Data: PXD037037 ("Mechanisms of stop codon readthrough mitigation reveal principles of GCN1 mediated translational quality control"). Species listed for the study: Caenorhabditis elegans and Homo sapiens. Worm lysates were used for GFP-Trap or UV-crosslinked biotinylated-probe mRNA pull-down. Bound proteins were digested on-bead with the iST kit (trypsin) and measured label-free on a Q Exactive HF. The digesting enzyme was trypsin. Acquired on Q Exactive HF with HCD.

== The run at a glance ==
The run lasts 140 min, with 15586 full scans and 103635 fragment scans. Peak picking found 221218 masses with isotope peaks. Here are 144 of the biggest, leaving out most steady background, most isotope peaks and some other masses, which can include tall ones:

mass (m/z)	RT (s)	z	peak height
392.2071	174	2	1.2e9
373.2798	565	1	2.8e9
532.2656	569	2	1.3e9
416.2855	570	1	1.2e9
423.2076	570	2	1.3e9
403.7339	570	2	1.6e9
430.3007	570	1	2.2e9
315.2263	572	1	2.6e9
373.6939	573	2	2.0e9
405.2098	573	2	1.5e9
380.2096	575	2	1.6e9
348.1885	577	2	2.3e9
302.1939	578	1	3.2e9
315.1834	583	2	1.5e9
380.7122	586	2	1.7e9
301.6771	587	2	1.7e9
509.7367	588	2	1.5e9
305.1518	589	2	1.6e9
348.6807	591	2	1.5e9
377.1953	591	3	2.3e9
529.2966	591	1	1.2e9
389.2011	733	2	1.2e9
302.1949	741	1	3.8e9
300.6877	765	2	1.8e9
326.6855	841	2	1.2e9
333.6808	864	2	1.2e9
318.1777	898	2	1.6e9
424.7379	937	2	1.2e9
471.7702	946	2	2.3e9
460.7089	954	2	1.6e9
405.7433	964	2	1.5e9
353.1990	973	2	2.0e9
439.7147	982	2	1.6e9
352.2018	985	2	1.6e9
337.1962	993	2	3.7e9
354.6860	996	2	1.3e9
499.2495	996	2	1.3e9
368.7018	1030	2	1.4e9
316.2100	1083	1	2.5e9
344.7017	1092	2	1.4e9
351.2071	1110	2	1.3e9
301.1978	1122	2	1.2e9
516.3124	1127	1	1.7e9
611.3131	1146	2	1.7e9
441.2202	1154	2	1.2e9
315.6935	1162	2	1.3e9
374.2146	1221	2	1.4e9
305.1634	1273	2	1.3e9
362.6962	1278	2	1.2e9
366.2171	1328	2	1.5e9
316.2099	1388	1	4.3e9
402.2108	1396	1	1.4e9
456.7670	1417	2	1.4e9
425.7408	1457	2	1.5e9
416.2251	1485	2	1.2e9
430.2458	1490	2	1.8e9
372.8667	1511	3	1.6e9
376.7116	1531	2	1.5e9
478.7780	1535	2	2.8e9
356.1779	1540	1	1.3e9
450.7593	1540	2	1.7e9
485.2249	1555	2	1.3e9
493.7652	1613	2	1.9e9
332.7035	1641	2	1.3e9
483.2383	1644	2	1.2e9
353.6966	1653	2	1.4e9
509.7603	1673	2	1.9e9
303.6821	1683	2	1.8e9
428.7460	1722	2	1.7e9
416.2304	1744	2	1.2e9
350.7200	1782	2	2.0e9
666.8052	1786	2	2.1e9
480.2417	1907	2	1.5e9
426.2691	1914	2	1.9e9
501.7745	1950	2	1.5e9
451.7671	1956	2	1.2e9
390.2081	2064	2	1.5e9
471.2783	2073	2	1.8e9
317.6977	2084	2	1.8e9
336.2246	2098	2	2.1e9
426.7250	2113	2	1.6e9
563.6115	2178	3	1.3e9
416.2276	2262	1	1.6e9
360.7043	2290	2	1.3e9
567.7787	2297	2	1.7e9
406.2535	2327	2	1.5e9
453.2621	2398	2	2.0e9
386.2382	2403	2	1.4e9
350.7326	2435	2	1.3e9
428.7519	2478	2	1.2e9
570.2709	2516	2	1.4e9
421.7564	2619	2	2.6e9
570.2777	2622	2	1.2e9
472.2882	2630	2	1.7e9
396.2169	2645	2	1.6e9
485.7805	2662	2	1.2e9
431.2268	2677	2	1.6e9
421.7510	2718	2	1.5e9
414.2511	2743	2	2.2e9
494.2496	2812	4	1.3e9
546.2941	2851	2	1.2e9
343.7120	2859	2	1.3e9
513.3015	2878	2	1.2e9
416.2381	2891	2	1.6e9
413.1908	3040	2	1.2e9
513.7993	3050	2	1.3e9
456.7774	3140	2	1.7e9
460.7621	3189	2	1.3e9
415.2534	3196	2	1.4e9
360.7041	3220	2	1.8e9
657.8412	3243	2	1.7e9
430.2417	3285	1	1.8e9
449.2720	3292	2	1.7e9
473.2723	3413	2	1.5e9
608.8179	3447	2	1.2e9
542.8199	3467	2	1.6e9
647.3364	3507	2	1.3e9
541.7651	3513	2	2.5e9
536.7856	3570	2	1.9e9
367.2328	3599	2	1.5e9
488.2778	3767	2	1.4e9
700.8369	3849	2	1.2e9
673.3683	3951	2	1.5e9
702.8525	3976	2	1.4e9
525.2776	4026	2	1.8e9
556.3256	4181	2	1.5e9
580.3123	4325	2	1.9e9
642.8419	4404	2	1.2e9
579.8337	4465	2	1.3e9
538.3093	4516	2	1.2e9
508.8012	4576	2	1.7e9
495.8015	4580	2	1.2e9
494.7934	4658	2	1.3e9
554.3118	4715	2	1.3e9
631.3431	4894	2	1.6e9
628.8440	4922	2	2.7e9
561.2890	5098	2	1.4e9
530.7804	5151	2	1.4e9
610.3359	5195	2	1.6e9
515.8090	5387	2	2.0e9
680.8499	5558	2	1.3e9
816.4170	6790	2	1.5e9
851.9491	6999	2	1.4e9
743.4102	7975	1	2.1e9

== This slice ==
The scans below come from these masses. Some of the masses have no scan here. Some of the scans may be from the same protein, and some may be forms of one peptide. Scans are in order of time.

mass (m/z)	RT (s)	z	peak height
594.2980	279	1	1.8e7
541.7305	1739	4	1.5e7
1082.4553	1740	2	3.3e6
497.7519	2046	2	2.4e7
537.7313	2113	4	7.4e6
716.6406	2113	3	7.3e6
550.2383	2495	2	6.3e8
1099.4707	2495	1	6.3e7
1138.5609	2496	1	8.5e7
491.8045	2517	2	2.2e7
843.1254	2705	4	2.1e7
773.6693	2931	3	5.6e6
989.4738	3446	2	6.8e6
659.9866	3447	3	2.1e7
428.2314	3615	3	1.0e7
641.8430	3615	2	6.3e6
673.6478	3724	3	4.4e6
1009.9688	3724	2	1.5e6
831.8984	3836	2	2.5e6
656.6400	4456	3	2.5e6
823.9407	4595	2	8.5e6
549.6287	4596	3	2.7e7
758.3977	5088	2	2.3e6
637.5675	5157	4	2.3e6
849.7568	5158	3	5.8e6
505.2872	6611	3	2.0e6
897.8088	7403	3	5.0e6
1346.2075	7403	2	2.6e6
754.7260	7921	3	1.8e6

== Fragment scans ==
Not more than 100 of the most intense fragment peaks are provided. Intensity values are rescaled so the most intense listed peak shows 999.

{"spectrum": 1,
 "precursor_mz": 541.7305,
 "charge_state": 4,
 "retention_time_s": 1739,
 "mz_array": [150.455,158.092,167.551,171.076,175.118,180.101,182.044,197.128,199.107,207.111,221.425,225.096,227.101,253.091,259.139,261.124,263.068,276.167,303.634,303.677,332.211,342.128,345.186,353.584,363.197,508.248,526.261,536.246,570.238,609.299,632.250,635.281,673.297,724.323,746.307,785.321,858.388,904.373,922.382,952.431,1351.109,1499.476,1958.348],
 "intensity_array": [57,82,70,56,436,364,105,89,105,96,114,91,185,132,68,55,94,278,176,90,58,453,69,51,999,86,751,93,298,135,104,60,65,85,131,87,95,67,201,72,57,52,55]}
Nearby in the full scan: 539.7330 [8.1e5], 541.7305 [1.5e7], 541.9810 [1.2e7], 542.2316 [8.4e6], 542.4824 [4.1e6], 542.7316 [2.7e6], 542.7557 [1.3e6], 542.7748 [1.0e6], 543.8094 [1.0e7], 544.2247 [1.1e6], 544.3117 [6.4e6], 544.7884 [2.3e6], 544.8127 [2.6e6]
Interpretation: LM(ox)DHGQSHPEDIDM(ox)YSTR - 0.99
From: MICOS complex subunit MIC27 (APOOL, Q6UXV4, Homo sapiens)
Assignments: y1-NH3 (158.092), y1 (175.118), b2-CH4SO (197.128), int(PE-CO) (199.107), int(SH) (225.096), int(PE) (227.101), int(DH) (253.091), y2-NH3 (259.139), b2 (261.124), int(M(ox)D) (263.068), y2 (276.167), int(PED) (342.128), y3-H2O (345.186), y3 (363.197), y4-H2O (508.248), y4 (526.261), b5 (570.238), y5-CH4SO (609.299), b11²⁺ (632.250), y5 (673.297), y6-CH4SO (724.323), b13²⁺ (746.307), b7 (785.321), b8-H2O (904.373), b8 (922.382), y8-CH4SO (952.431)

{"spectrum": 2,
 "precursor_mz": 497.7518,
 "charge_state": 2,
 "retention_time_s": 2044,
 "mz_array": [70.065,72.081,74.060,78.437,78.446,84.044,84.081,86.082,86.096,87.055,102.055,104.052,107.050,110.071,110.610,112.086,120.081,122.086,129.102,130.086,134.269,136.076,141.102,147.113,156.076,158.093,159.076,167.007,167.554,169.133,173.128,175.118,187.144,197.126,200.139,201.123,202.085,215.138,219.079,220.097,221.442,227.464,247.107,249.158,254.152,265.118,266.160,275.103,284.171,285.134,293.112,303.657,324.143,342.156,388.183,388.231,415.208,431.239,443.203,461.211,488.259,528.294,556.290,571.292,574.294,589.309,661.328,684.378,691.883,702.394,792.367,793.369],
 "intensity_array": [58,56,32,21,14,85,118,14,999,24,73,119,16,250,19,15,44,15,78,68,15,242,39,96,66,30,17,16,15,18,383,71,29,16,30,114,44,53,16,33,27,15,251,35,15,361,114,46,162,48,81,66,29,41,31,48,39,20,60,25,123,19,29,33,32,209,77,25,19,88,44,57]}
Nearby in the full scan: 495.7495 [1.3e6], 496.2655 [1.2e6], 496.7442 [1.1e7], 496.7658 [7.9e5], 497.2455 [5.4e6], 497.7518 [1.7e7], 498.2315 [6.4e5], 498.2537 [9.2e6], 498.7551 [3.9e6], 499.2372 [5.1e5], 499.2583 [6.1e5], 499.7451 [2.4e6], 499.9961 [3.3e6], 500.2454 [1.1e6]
Interpretation: EYLTGFHK - 0.99
From: Nucleolar protein 12 (NOL12, Q9UGY1, Homo sapiens)
Assignments: immonium T (74.060), immonium E-H2O (84.044), immonium K-NH3 (84.081), immonium L/I (86.096), a1 (102.055), immonium H (110.071), immonium F (120.081), y1-H2O (129.102), y1-NH3 (130.086), immonium Y (136.076), y1 (147.113), int(TG) (159.076), int(LT-CO) (187.144), int(LT) (215.138), a2 (265.118), y2-H2O (266.160), b2-H2O (275.103), y2 (284.171), int(FH) (285.134), b2 (293.112), int(GFH) (342.156), b3-H2O (388.183), y3 (431.239), int(TGFH) (443.203), y4 (488.259), y5-H2O (571.292), y5 (589.309), y6-H2O (684.378), y6 (702.394)
Probable co-eluting peptide: SLMSADNVR, charge 2, m/z 496.74; its peaks: y1 (175.118), b2 (201.123), y3 (388.231), y5 (574.294), y6 (661.328), y7 (792.367)

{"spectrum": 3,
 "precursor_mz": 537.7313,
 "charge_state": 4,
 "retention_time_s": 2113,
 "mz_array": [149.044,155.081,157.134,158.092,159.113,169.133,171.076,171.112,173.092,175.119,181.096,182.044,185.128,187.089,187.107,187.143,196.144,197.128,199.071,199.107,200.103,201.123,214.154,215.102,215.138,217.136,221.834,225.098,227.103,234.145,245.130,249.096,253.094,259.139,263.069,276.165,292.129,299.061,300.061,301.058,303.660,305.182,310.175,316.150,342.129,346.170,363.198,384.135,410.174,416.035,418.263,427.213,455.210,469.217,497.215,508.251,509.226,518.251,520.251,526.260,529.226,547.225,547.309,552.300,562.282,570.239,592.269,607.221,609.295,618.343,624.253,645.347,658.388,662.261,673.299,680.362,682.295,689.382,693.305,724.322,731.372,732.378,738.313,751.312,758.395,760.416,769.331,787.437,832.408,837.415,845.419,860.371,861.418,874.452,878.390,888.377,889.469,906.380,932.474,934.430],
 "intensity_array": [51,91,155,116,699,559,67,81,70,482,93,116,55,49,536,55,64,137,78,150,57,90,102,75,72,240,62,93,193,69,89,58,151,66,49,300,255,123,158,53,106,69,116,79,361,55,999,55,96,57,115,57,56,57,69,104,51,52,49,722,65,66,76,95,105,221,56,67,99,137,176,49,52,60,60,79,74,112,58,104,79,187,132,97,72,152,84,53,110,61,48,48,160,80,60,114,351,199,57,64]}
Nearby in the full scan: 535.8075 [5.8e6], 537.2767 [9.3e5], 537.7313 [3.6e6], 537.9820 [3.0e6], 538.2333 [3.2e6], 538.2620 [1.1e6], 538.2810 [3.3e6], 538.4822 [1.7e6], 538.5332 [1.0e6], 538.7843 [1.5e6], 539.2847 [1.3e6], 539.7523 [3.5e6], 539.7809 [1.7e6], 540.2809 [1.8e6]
Compared with scan 1, the neutral mass is about 16.00 Da lighter. Recurring here: that scan's y1, y2, y3, y4 and y5. Shifted by that mass, divided by the ion's charge: that scan's b2 to 245.130, b7 to 769.331, b8 to 906.380, b11²⁺ to 624.253, b13²⁺ to 738.313.
Interpretation: LMDHGQSHPEDIDM(ox)YSTR - 0.99
From: MICOS complex subunit MIC27 (APOOL, Q6UXV4, Homo sapiens)
Assignments: y1-NH3 (158.092), y1 (175.119), a2 (217.136), b2 (245.130), y2-NH3 (259.139), y2 (276.165), int(PED) (342.129), y3-NH3 (346.170), y3 (363.198), int(MDH) (384.135), int(HGQS) (410.174), int(PEDI) (455.210), a4 (469.217), b4 (497.215), y4-H2O (508.251), y4-NH3 (509.226), y4 (526.260), int(PEDID) (570.239), y5-CH4SO (609.295), b11²⁺ (624.253), y5 (673.299), b6 (682.295), y6-CH4SO (724.322), b13²⁺ (738.313), b7-H2O (751.312), b7 (769.331), a8 (878.390), b8-H2O (888.377), b8 (906.380)
Probable co-eluting peptide: SVEAAAELSAK, charge 2, m/z 538.28; its peaks: b2 (187.107), y3 (305.182), b3 (316.150), y4 (418.263), y5 (547.309), y6 (618.343), y7 (689.382), y8 (760.416)

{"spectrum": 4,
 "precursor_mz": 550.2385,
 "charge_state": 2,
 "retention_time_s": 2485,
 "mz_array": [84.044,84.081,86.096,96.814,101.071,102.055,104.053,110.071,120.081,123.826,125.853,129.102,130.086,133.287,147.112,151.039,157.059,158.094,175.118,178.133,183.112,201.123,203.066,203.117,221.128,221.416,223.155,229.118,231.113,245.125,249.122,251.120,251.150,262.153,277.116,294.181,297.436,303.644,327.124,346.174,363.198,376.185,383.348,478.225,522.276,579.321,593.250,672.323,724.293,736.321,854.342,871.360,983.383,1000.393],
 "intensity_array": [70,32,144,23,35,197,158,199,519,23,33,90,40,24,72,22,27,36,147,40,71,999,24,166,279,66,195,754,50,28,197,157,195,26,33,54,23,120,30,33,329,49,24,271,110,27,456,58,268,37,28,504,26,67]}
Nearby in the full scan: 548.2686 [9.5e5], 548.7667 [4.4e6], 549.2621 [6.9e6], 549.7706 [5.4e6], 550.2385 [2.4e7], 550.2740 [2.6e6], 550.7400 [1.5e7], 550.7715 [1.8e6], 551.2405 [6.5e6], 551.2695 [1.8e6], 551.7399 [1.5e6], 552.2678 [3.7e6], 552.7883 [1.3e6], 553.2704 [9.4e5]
Interpretation: VEFMDDTSR - 0.99
From: Small ribosomal subunit protein eS28 (RPS28, P62857, Homo sapiens)
Assignments: immonium E-H2O (84.044), immonium E (102.055), immonium M (104.053), immonium F (120.081), y1-NH3 (158.094), y1 (175.118), a2 (201.123), b2 (229.118), y2-NH3 (245.125), int(EF-CO) (249.122), y2 (262.153), int(EF) (277.116), y3-NH3 (346.174), y3 (363.198), b3 (376.185), y4 (478.225), y5 (593.250), y6 (724.293), y7 (871.360), y8-NH3 (983.383), y8 (1000.393)

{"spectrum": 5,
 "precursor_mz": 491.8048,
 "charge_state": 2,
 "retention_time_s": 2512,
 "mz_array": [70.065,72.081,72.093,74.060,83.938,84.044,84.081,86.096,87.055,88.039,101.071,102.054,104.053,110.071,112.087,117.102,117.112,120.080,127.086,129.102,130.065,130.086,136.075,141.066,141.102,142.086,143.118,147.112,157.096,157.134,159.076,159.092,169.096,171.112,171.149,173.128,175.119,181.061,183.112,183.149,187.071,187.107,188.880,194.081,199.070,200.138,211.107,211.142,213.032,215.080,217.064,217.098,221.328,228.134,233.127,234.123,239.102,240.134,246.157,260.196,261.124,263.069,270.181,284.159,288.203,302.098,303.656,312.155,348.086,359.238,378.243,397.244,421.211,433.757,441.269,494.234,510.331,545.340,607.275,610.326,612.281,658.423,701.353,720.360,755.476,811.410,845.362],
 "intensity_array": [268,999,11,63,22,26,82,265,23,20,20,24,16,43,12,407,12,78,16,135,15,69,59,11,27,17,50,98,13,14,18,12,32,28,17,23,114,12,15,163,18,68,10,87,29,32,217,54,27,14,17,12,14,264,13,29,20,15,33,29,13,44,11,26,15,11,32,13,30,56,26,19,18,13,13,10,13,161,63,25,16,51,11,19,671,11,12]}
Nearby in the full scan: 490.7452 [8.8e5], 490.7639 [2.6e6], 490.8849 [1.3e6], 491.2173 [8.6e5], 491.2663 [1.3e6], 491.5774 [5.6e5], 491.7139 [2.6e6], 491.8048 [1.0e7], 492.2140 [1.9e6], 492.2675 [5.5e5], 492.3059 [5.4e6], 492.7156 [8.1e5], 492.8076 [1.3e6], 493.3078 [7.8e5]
Interpretation: VQPIK(cm)LAR - 0.75
From: Small ribosomal subunit protein eS28 (RPS28, P62857, Homo sapiens), if the peptide is right
Assignments: immonium P (70.065), immonium V (72.081), immonium Q-NH3 (84.044), immonium L/I (86.096), immonium Q (101.071), immonium R-NH3 (112.087), y1 (175.119), int(PI-CO) (183.149), a2 (200.138), b2-NH3 (211.107), int(PI) (211.142), b2 (228.134), y2 (246.157), y3 (359.238), y6²⁺ (378.243), int(PIK(cm)) (397.244), y7-NH3²⁺ (433.757), int(PIK(cm)L) (510.331), y4 (545.340), y5 (658.423), y6 (755.476)

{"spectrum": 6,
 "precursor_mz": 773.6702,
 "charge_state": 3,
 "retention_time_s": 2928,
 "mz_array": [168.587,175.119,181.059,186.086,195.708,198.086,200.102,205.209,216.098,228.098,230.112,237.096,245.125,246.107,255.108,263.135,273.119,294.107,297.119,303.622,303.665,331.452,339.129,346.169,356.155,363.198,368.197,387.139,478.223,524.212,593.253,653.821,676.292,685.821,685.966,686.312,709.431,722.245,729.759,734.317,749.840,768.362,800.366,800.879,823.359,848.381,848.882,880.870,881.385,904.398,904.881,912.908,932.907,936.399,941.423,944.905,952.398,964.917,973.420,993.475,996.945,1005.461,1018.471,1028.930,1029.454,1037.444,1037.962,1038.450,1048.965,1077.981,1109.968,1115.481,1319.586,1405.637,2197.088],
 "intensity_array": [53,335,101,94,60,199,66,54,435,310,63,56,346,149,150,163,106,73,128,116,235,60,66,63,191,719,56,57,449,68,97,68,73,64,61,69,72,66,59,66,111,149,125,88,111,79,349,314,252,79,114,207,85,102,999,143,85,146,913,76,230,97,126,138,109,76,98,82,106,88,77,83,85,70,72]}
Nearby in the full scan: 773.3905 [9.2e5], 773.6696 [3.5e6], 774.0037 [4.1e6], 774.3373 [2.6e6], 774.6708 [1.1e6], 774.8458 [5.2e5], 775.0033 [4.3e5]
Interpretation: TGSQGQC(cam)TQ(deam)VRVEFM(ox)DDTSR - 0.50; TGSQGQ(deam)C(cam)TQVRVEFM(ox)DDTSR - 0.35
The doubt is over which residue is modified.
From: Small ribosomal subunit protein eS28 (RPS28, P62857, Homo sapiens)
Assignments (best match): y1 (175.119), int(QG) (186.086), int(SQ-H2O) (198.086), int(SQ) (216.098), b3-H2O (228.098), y2-NH3 (245.125), b3 (246.107), int(GSQ-H2O) (255.108), int(GSQ) (273.119), y3-NH3 (346.169), b4-H2O (356.155), y3 (363.198), y4 (478.223), y5 (593.253), y11-CH4SO²⁺ (653.821), y6-CH4SO (676.292), y11²⁺ (685.821), y13²⁺ (800.879), y7-CH4SO (823.359), y14-CH4SO²⁺ (848.882), y14²⁺ (880.870), y15-CH4SO²⁺ (912.908), y15-NH3²⁺ (936.399), y16-CH4SO²⁺ (941.423), y15²⁺ (944.905), y8-CH4SO (952.398), y16-NH3²⁺ (964.917), y16²⁺ (973.420), y17-NH3²⁺ (1028.930), y17²⁺ (1037.444), y9 (1115.481)

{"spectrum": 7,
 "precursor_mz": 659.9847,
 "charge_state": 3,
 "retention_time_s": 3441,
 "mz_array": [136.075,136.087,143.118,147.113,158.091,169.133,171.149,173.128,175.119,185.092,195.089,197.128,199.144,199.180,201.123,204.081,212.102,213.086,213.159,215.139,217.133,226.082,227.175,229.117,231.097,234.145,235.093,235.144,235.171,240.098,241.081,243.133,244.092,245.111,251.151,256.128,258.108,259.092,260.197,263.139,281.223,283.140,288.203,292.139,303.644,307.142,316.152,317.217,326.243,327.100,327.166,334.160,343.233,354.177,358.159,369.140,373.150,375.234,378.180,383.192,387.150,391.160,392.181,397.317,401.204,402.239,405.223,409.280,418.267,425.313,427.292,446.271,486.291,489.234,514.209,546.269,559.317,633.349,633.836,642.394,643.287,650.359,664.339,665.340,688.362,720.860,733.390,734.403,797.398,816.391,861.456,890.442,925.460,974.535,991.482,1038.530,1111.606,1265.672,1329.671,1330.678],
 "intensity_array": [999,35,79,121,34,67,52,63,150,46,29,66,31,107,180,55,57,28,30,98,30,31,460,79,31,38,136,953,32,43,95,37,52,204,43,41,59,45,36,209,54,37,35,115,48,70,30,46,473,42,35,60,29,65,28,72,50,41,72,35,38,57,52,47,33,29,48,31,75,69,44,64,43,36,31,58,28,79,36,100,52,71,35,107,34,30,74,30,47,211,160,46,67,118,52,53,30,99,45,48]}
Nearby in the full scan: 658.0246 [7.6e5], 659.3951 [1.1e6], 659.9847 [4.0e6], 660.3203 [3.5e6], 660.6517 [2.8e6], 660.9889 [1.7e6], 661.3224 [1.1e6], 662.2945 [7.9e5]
Interpretation: YVEEQPGHLQM(ox)GFASIR - 0.99
From: MICOS complex subunit MIC27 (APOOL, Q6UXV4, Homo sapiens)
Assignments: immonium Y (136.075), y1-NH3 (158.091), y1 (175.119), a2 (235.144), b2 (263.139), int(QPG) (283.140), y2 (288.203), int(PGH) (292.139), int(VEE) (358.159), int(EEQ-H2O) (369.140), y3 (375.234), int(EEQ) (387.150), b3 (392.181), int(PGHL) (405.223), y4 (446.271), y6 (650.359), y12²⁺ (665.340), y13-NH3²⁺ (720.860), y7 (797.398), y8-CH4SO (861.456), y8 (925.460), y9-CH4SO (974.535), y9 (1038.530), y10-CH4SO (1111.606), y12-CH4SO (1265.672), y12 (1329.671), y12+i (1330.678)

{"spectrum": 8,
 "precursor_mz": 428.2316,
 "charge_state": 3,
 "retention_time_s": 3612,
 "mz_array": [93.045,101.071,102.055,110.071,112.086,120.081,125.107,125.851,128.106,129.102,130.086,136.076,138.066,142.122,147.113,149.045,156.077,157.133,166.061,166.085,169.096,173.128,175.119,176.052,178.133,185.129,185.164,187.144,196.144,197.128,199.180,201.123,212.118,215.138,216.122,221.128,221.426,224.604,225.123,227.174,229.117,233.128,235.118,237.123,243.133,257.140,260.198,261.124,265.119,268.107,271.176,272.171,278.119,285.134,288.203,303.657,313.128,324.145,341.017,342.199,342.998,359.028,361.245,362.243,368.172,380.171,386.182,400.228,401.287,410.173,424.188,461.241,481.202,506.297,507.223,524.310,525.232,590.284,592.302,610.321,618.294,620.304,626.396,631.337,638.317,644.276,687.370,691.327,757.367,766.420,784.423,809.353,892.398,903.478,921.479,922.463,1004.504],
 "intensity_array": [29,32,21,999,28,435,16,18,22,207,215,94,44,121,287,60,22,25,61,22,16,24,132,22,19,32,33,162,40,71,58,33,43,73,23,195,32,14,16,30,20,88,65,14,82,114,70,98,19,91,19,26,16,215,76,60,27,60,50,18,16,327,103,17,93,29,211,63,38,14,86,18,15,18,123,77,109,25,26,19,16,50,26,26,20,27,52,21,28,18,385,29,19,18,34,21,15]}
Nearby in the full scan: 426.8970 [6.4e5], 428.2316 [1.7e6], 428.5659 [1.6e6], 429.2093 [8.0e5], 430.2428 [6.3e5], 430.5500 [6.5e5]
Interpretation: ITFHPYYTIK - 0.99
From: Cytochrome b (MT-CYB, P00156, Homo sapiens)
Assignments: immonium H (110.071), immonium F (120.081), y1-H2O (129.102), y1-NH3 (130.086), immonium Y (136.076), y1 (147.113), a2 (187.144), b2-H2O (197.128), b2 (215.138), int(PY-CO) (233.128), int(HP) (235.118), int(YT-CO) (237.123), int(FH-CO) (257.140), y2 (260.198), int(PY) (261.124), int(YT) (265.119), int(FH) (285.134), y3 (361.245), int(TFH-H2O) (368.172), int(TFH) (386.182), int(PYY) (424.188), y7²⁺ (461.241), y4-H2O (506.297), y4 (524.310), int(PYYT) (525.232), int(PYYTI) (638.317), y5 (687.370), y6-H2O (766.420), y6 (784.423), y7-H2O (903.478), y7 (921.479)

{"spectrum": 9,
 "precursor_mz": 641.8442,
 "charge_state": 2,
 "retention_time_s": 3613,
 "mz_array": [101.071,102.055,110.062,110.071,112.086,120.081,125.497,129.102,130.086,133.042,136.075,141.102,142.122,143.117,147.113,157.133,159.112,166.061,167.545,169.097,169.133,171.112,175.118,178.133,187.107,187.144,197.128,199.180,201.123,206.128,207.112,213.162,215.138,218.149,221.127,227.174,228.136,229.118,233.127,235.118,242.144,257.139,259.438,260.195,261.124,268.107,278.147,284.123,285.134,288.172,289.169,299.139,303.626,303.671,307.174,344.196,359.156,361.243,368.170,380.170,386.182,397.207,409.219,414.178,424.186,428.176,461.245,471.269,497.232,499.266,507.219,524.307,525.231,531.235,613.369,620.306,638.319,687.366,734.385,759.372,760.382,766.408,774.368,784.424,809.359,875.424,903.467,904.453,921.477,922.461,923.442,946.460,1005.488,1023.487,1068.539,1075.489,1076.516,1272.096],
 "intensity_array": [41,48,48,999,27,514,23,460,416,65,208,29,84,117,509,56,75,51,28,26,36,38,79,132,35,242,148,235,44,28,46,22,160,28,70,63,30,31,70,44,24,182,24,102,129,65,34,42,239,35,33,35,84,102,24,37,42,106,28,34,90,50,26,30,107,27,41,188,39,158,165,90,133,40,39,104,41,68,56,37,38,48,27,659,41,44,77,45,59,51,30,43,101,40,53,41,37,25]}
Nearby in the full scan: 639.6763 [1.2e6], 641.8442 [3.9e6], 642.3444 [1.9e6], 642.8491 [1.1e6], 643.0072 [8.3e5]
The same neutral mass as scan 8, in a different charge state and at about the same time. Shared peaks include scan 8's y1, y2, y3, y4, y5, y6, y7 and y7²⁺.
Interpretation: ITFHPYYTIK - 0.99
From: Cytochrome b (MT-CYB, P00156, Homo sapiens)
Assignments: immonium H (110.071), immonium F (120.081), y1-H2O (129.102), y1-NH3 (130.086), immonium Y (136.075), y1 (147.113), a2 (187.144), b2-H2O (197.128), b2 (215.138), int(PY-CO) (233.127), int(HP) (235.118), int(FH-CO) (257.139), y2 (260.195), int(PY) (261.124), int(FH) (285.134), b3-H2O (344.196), y3 (361.243), int(TFH-H2O) (368.170), int(TFH) (386.182), int(PYY) (424.186), y7²⁺ (461.245), a4 (471.269), b4 (499.266), y4 (524.307), int(PYYT) (525.231), int(PYYTI) (638.319), y5 (687.366), b6 (759.372), y6-H2O (766.408), y6 (784.424), y7-H2O (903.467), y7 (921.477), b8-H2O (1005.488), b8 (1023.487), y8 (1068.539)

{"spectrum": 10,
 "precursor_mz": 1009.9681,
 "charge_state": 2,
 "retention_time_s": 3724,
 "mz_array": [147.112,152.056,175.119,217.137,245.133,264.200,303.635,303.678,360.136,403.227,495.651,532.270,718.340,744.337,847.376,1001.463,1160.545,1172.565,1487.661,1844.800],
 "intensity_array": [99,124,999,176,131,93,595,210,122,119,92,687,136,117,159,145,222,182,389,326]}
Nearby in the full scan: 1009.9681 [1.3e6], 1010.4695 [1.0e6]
Interpretation: MLAEREEALEEADELDR - 0.90
From: Nucleolar protein 12 (NOL12, Q9UGY1, Homo sapiens)
Assignments: y1 (175.119), a2 (217.137), b2 (245.133), y3 (403.227), y4 (532.270), y6 (718.340), b13²⁺ (744.337), y7 (847.376), parent-NH3²⁺ (1001.463), y10 (1160.545), b10 (1172.565), b13 (1487.661), b16 (1844.800)

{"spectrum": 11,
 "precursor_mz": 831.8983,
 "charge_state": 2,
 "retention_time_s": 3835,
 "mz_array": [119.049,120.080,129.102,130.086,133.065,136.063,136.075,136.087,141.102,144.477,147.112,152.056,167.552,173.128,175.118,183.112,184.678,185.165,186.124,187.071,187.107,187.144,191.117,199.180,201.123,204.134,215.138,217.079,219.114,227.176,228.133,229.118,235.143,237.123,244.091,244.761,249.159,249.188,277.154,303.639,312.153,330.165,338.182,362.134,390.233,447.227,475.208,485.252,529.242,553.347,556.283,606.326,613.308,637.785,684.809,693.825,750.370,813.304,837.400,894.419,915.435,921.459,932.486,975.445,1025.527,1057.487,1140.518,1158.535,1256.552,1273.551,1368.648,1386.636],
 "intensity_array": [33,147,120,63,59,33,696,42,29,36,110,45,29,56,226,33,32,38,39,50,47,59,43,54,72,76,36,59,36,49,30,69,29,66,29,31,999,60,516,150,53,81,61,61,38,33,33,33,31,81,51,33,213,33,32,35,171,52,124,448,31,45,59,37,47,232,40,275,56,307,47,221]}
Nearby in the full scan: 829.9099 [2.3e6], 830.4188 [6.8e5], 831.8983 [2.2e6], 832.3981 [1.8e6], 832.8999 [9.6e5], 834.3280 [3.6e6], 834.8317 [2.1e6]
Interpretation: YIIDTYGSHGAFYR - 0.99
From: Glycoprotein endo-alpha-1,2-mannosidase-like protein (MANEAL, Q5VSG8, Homo sapiens)
Assignments: immonium F (120.080), immonium Y (136.075), y1 (175.118), int(AF-CO) (191.117), int(II-CO) (199.180), int(ID-CO) (201.123), int(DT) (217.079), int(AF) (219.114), int(II) (227.176), int(ID) (229.118), a2 (249.159), b2 (277.154), int(IDT-H2O) (312.153), int(IDT) (330.165), y2 (338.182), b3 (390.233), y3 (485.252), y9²⁺ (529.242), y4 (556.283), y5 (613.308), y12-H2O²⁺ (684.809), y12²⁺ (693.825), y6 (750.370), y7 (837.400), y8 (894.419), y9 (1057.487), y10-H2O (1140.518), y10 (1158.535), y11-NH3 (1256.552), y11 (1273.551), y12-H2O (1368.648), y12 (1386.636)

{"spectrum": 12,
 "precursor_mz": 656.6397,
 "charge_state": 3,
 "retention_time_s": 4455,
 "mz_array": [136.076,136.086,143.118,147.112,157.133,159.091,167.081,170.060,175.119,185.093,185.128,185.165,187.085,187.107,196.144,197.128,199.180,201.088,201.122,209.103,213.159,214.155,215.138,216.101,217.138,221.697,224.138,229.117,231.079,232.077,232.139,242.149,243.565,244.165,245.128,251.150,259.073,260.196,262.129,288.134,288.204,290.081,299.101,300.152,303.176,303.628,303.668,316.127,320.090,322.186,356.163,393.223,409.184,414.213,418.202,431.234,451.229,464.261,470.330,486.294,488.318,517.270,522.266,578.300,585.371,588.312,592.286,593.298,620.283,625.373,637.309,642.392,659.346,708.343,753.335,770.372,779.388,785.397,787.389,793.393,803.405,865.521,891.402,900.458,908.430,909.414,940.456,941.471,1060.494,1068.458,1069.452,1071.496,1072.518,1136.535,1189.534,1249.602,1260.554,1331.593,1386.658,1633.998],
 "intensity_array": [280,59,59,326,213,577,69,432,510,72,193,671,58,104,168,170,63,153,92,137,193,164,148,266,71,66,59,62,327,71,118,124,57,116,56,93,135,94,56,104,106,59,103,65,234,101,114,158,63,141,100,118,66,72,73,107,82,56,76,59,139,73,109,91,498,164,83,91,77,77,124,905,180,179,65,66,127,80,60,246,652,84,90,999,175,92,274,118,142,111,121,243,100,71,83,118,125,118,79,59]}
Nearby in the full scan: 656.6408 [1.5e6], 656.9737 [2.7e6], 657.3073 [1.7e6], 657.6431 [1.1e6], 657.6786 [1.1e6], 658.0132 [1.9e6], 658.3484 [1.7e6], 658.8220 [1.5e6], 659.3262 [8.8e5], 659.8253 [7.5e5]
Interpretation: no peptide assigned

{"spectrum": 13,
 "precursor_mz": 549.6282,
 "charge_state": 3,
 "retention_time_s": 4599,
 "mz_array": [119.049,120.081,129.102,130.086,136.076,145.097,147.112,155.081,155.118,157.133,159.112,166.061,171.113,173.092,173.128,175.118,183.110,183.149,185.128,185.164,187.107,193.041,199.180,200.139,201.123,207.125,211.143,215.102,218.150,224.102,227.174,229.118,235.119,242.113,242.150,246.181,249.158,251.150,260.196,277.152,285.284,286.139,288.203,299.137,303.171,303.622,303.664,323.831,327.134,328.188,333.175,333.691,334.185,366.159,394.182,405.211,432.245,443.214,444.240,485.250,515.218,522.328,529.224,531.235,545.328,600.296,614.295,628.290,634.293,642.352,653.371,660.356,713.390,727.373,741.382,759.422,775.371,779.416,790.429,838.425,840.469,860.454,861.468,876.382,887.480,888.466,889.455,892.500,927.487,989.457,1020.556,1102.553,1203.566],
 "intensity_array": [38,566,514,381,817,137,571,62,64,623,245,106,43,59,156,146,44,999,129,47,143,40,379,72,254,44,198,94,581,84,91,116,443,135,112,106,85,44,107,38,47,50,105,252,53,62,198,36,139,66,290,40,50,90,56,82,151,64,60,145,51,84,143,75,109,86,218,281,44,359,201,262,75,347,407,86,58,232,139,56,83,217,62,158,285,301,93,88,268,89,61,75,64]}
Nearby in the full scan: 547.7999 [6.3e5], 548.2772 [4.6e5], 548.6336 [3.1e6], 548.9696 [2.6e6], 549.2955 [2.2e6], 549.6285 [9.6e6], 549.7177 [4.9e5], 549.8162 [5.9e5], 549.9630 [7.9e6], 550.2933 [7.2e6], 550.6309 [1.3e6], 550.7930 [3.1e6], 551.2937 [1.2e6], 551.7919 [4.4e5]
Interpretation: LIDRENFVDIVDAK - 0.99
From: Cytochrome c oxidase assembly factor 1 homolog (COA1, Q9GZY4, Homo sapiens)
Assignments: immonium F (120.081), y1-H2O (129.102), y1-NH3 (130.086), y1 (147.112), a2 (199.180), y2-H2O (200.139), y2-NH3 (201.123), y2 (218.150), b2 (227.174), int(VDA) (286.139), int(VDI) (328.188), y3 (333.175), y4 (432.245), int(DIVD) (443.214), int(DREN) (515.218), y5 (545.328), y6-H2O (642.352), y6 (660.356), a6 (713.390), b6 (741.382), y7 (759.422), b7 (888.466), y8-NH3 (889.455), b9 (1102.553)

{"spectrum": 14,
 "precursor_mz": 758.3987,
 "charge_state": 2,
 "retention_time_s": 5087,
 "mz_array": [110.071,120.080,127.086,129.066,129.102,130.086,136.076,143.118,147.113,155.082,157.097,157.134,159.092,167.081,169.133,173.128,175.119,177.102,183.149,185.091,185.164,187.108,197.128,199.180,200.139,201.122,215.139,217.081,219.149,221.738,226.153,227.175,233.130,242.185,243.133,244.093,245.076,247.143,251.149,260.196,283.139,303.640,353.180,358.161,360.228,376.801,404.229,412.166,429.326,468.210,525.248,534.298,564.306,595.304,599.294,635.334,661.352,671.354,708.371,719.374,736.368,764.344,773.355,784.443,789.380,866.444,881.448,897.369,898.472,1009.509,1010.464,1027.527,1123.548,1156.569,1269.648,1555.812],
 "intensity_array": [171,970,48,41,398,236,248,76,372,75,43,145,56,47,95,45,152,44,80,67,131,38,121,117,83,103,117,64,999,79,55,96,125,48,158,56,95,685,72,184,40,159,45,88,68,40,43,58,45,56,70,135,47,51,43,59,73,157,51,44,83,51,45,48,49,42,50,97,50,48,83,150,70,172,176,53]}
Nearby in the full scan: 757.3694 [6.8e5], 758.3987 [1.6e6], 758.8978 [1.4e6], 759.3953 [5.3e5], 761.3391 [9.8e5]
Interpretation: unassigned

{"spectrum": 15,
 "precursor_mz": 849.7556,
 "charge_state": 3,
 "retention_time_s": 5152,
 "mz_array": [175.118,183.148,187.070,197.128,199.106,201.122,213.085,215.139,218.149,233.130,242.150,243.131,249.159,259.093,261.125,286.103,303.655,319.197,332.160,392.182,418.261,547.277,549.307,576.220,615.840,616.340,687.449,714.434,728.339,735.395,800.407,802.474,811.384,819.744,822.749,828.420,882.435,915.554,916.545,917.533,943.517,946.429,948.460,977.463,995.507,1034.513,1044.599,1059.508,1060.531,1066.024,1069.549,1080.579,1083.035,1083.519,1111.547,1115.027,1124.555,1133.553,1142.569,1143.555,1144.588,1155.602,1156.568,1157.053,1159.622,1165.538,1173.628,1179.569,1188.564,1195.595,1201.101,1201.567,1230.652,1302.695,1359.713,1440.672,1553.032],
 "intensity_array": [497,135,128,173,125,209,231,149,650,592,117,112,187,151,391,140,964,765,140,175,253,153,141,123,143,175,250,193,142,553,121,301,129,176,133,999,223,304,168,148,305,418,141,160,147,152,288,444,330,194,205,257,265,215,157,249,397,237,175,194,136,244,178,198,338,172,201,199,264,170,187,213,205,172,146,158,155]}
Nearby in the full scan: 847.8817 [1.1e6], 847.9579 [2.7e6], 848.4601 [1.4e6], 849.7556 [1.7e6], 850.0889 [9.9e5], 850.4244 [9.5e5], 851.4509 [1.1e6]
Interpretation: M(ox)LAEREEALEEADELDRLVTAK - 0.99
From: Nucleolar protein 12 (NOL12, Q9UGY1, Homo sapiens)
Assignments: int(AD) (187.070), b2-CH4SO (197.128), y2-NH3 (201.122), int(LE-CO) (215.139), y2 (218.149), a2 (233.130), int(LE) (243.131), int(EE) (259.093), b2 (261.125), y3 (319.197), b3 (332.160), y4 (418.261), y11²⁺ (615.840), y11²⁺+i (616.340), y6 (687.449), b6-H2O (728.339), y7 (802.474), y15-NH3²⁺ (828.420), y8 (915.554), b8 (946.429), b9-CH4SO (995.507), y9 (1044.599), b9 (1059.508), b19²⁺ (1115.027), b10-CH4SO (1124.555), b20-H2O²⁺ (1156.568), b20-NH3²⁺ (1157.053), y10 (1159.622), b20²⁺ (1165.538), b10 (1188.564), b21²⁺ (1201.101), y11 (1230.652), y12 (1359.713)

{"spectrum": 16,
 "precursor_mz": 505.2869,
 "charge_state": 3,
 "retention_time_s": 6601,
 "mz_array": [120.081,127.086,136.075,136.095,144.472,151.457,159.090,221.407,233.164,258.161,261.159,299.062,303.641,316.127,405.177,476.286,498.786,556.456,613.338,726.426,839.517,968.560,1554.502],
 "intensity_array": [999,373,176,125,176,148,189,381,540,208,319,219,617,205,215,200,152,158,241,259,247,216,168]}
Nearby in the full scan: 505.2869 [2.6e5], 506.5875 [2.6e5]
Interpretation: LFVWEILHSTIR - 0.99
From: Nuclear cap-binding protein subunit 1 (NCBP1, Q09161, Homo sapiens)
Assignments: immonium F (120.081), immonium W (159.090), a2 (233.164), b2 (261.159), y4 (476.286), y5 (613.338), y6 (726.426), y7 (839.517), y8 (968.560)

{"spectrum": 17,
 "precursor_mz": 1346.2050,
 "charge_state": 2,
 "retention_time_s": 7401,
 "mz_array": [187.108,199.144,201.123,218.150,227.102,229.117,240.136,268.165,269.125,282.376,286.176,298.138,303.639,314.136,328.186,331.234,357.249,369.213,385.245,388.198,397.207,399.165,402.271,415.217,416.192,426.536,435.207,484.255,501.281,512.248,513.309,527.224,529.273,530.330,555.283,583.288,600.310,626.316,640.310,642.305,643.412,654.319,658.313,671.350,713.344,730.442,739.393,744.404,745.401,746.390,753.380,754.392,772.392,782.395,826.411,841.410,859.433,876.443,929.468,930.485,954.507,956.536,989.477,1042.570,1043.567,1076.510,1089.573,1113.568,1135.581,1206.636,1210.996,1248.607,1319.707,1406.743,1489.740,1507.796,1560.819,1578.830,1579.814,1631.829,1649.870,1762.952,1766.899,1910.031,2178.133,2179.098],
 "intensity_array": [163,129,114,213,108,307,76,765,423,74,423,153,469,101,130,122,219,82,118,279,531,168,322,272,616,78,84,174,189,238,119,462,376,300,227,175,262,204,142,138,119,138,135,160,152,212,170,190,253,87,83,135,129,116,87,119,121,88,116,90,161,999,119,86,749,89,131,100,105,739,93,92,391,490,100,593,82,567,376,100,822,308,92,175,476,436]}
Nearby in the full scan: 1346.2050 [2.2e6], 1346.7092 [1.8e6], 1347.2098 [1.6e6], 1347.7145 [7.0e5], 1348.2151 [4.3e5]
Interpretation: VSVVEPGNFIAATSLYSPESIQAIAK - 0.90
From: D-beta-hydroxybutyrate dehydrogenase, mitochondrial (BDH1, Q02338, Homo sapiens)
Assignments: b2 (187.108), int(VV) (199.144), y2-NH3 (201.123), y2 (218.150), int(EP) (227.102), int(VE) (229.117), b3-H2O (268.165), int(PGN) (269.125), b3 (286.176), int(SPE) (314.136), int(VVE) (328.186), y3 (331.234), a4 (357.249), b4 (385.245), y4 (402.271), int(SVVE) (415.217), int(PGNF) (416.192), y5-NH3 (513.309), int(PGNFI) (529.273), y5 (530.330), int(PGNFIA) (600.310), int(PESIQA) (626.316), y6 (643.412), y7 (730.442), y14-H2O²⁺ (745.401), y14²⁺ (754.392), b8 (782.395), b9 (929.468), y9 (956.536), b10 (1042.570), y10 (1043.567), y21²⁺ (1089.573), y11 (1206.636), y12 (1319.707), y13 (1406.743), y14 (1507.796), y15-H2O (1560.819), y15 (1578.830), b16-NH3 (1631.829), y16 (1649.870), y17 (1762.952), y18 (1910.031), y21 (2178.133)

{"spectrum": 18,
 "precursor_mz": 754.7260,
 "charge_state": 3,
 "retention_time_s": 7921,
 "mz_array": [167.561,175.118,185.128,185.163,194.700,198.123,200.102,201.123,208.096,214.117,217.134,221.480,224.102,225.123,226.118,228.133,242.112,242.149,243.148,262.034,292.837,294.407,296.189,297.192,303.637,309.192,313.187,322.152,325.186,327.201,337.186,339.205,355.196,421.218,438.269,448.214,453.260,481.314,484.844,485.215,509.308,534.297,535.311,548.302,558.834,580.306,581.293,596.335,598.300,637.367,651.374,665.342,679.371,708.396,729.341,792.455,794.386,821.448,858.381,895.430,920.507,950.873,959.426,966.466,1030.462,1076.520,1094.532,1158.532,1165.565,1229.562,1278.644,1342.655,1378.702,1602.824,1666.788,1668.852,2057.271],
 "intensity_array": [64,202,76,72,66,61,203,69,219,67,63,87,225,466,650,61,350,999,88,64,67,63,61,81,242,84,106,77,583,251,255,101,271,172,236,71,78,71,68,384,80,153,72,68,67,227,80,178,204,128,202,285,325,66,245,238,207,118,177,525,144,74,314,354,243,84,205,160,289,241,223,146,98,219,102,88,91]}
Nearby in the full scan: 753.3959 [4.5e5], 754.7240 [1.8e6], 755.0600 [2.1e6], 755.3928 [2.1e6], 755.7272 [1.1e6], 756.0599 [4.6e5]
Interpretation: LQPGSLPQVLAQATEMLYM(ox)R - 0.99
From: Nuclear cap-binding protein subunit 1 (NCBP1, Q09161, Homo sapiens)
Assignments: y1 (175.118), int(PGS-H2O) (224.102), b2-NH3 (225.123), int(PGS) (242.112), b2 (242.149), int(LAQ) (313.187), y2 (322.152), int(PQV) (325.186), b3 (339.205), int(PGSL) (355.196), y3-CH4SO (421.218), int(LPQV) (438.269), y3 (485.215), int(PQVLA) (509.308), y4-CH4SO (534.297), int(PGSLPQ) (580.306), b6 (596.335), y4 (598.300), int(PQVLAQ) (637.367), y5-CH4SO (665.342), y5 (729.341), y6-CH4SO (794.386), b8 (821.448), y6 (858.381), y7-CH4SO (895.430), b9 (920.507), y7 (959.426), y8-CH4SO (966.466), y8 (1030.462), y9-CH4SO (1094.532), y9 (1158.532), y10-CH4SO (1165.565), y10 (1229.562), y11-CH4SO (1278.644), y11 (1342.655), y14-CH4SO (1602.824)

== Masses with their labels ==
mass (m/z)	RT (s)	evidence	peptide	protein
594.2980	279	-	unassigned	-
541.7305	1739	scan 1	LM(ox)DHGQSHPEDIDM(ox)YSTR	APOOL
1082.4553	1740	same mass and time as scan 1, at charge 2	LM(ox)DHGQSHPEDIDM(ox)YSTR	APOOL
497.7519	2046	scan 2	EYLTGFHK	NOL12
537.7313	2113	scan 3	LMDHGQSHPEDIDM(ox)YSTR	APOOL
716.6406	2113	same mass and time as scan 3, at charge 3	LMDHGQSHPEDIDM(ox)YSTR	APOOL
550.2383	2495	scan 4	VEFMDDTSR	RPS28
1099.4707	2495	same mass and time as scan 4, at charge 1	VEFMDDTSR	RPS28
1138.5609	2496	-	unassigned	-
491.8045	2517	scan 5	VQPIK(cm)LAR (uncertain)	RPS28, if the peptide is right
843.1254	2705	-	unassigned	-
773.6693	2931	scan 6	TGSQGQC(cam)TQ(deam)VRVEFM(ox)DDTSR (site uncertain)	RPS28
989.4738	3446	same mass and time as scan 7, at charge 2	YVEEQPGHLQM(ox)GFASIR	APOOL
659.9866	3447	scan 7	YVEEQPGHLQM(ox)GFASIR	APOOL
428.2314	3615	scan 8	ITFHPYYTIK	MT-CYB
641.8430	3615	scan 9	ITFHPYYTIK	MT-CYB
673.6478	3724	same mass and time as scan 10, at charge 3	MLAEREEALEEADELDR	NOL12
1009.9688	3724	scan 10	MLAEREEALEEADELDR	NOL12
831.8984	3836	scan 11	YIIDTYGSHGAFYR	MANEAL
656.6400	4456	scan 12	unassigned	-
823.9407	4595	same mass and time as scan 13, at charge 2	LIDRENFVDIVDAK	COA1
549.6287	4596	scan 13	LIDRENFVDIVDAK	COA1
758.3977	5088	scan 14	unassigned	-
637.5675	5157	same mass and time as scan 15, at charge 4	M(ox)LAEREEALEEADELDRLVTAK	NOL12
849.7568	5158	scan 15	M(ox)LAEREEALEEADELDRLVTAK	NOL12
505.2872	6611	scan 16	LFVWEILHSTIR	NCBP1
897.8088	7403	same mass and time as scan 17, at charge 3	VSVVEPGNFIAATSLYSPESIQAIAK	BDH1
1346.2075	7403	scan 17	VSVVEPGNFIAATSLYSPESIQAIAK	BDH1
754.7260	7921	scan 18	LQPGSLPQVLAQATEMLYM(ox)R	NCBP1

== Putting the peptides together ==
- Scans 1, 3 and 7: 2 peptides of MICOS complex subunit MIC27 (APOOL, Q6UXV4, Homo sapiens). These scans cover residues 53-69 and 250-267 of its 268 residues.
- Scans 2, 10 and 15: 3 peptides of Nucleolar protein 12 (NOL12, Q9UGY1, Homo sapiens). These scans cover residues 29-36 and 71-92 of its 213 residues.
- Scans 4 and 6: 2 peptides of Small ribosomal subunit protein eS28 (RPS28, P62857, Homo sapiens). These scans cover residues 21-40 of its 69 residues. Scan 5 may belong here too.
- Scans 16 and 18: 2 peptides of Nuclear cap-binding protein subunit 1 (NCBP1, Q09161, Homo sapiens). These scans cover residues 382-401 and 635-646 of its 790 residues.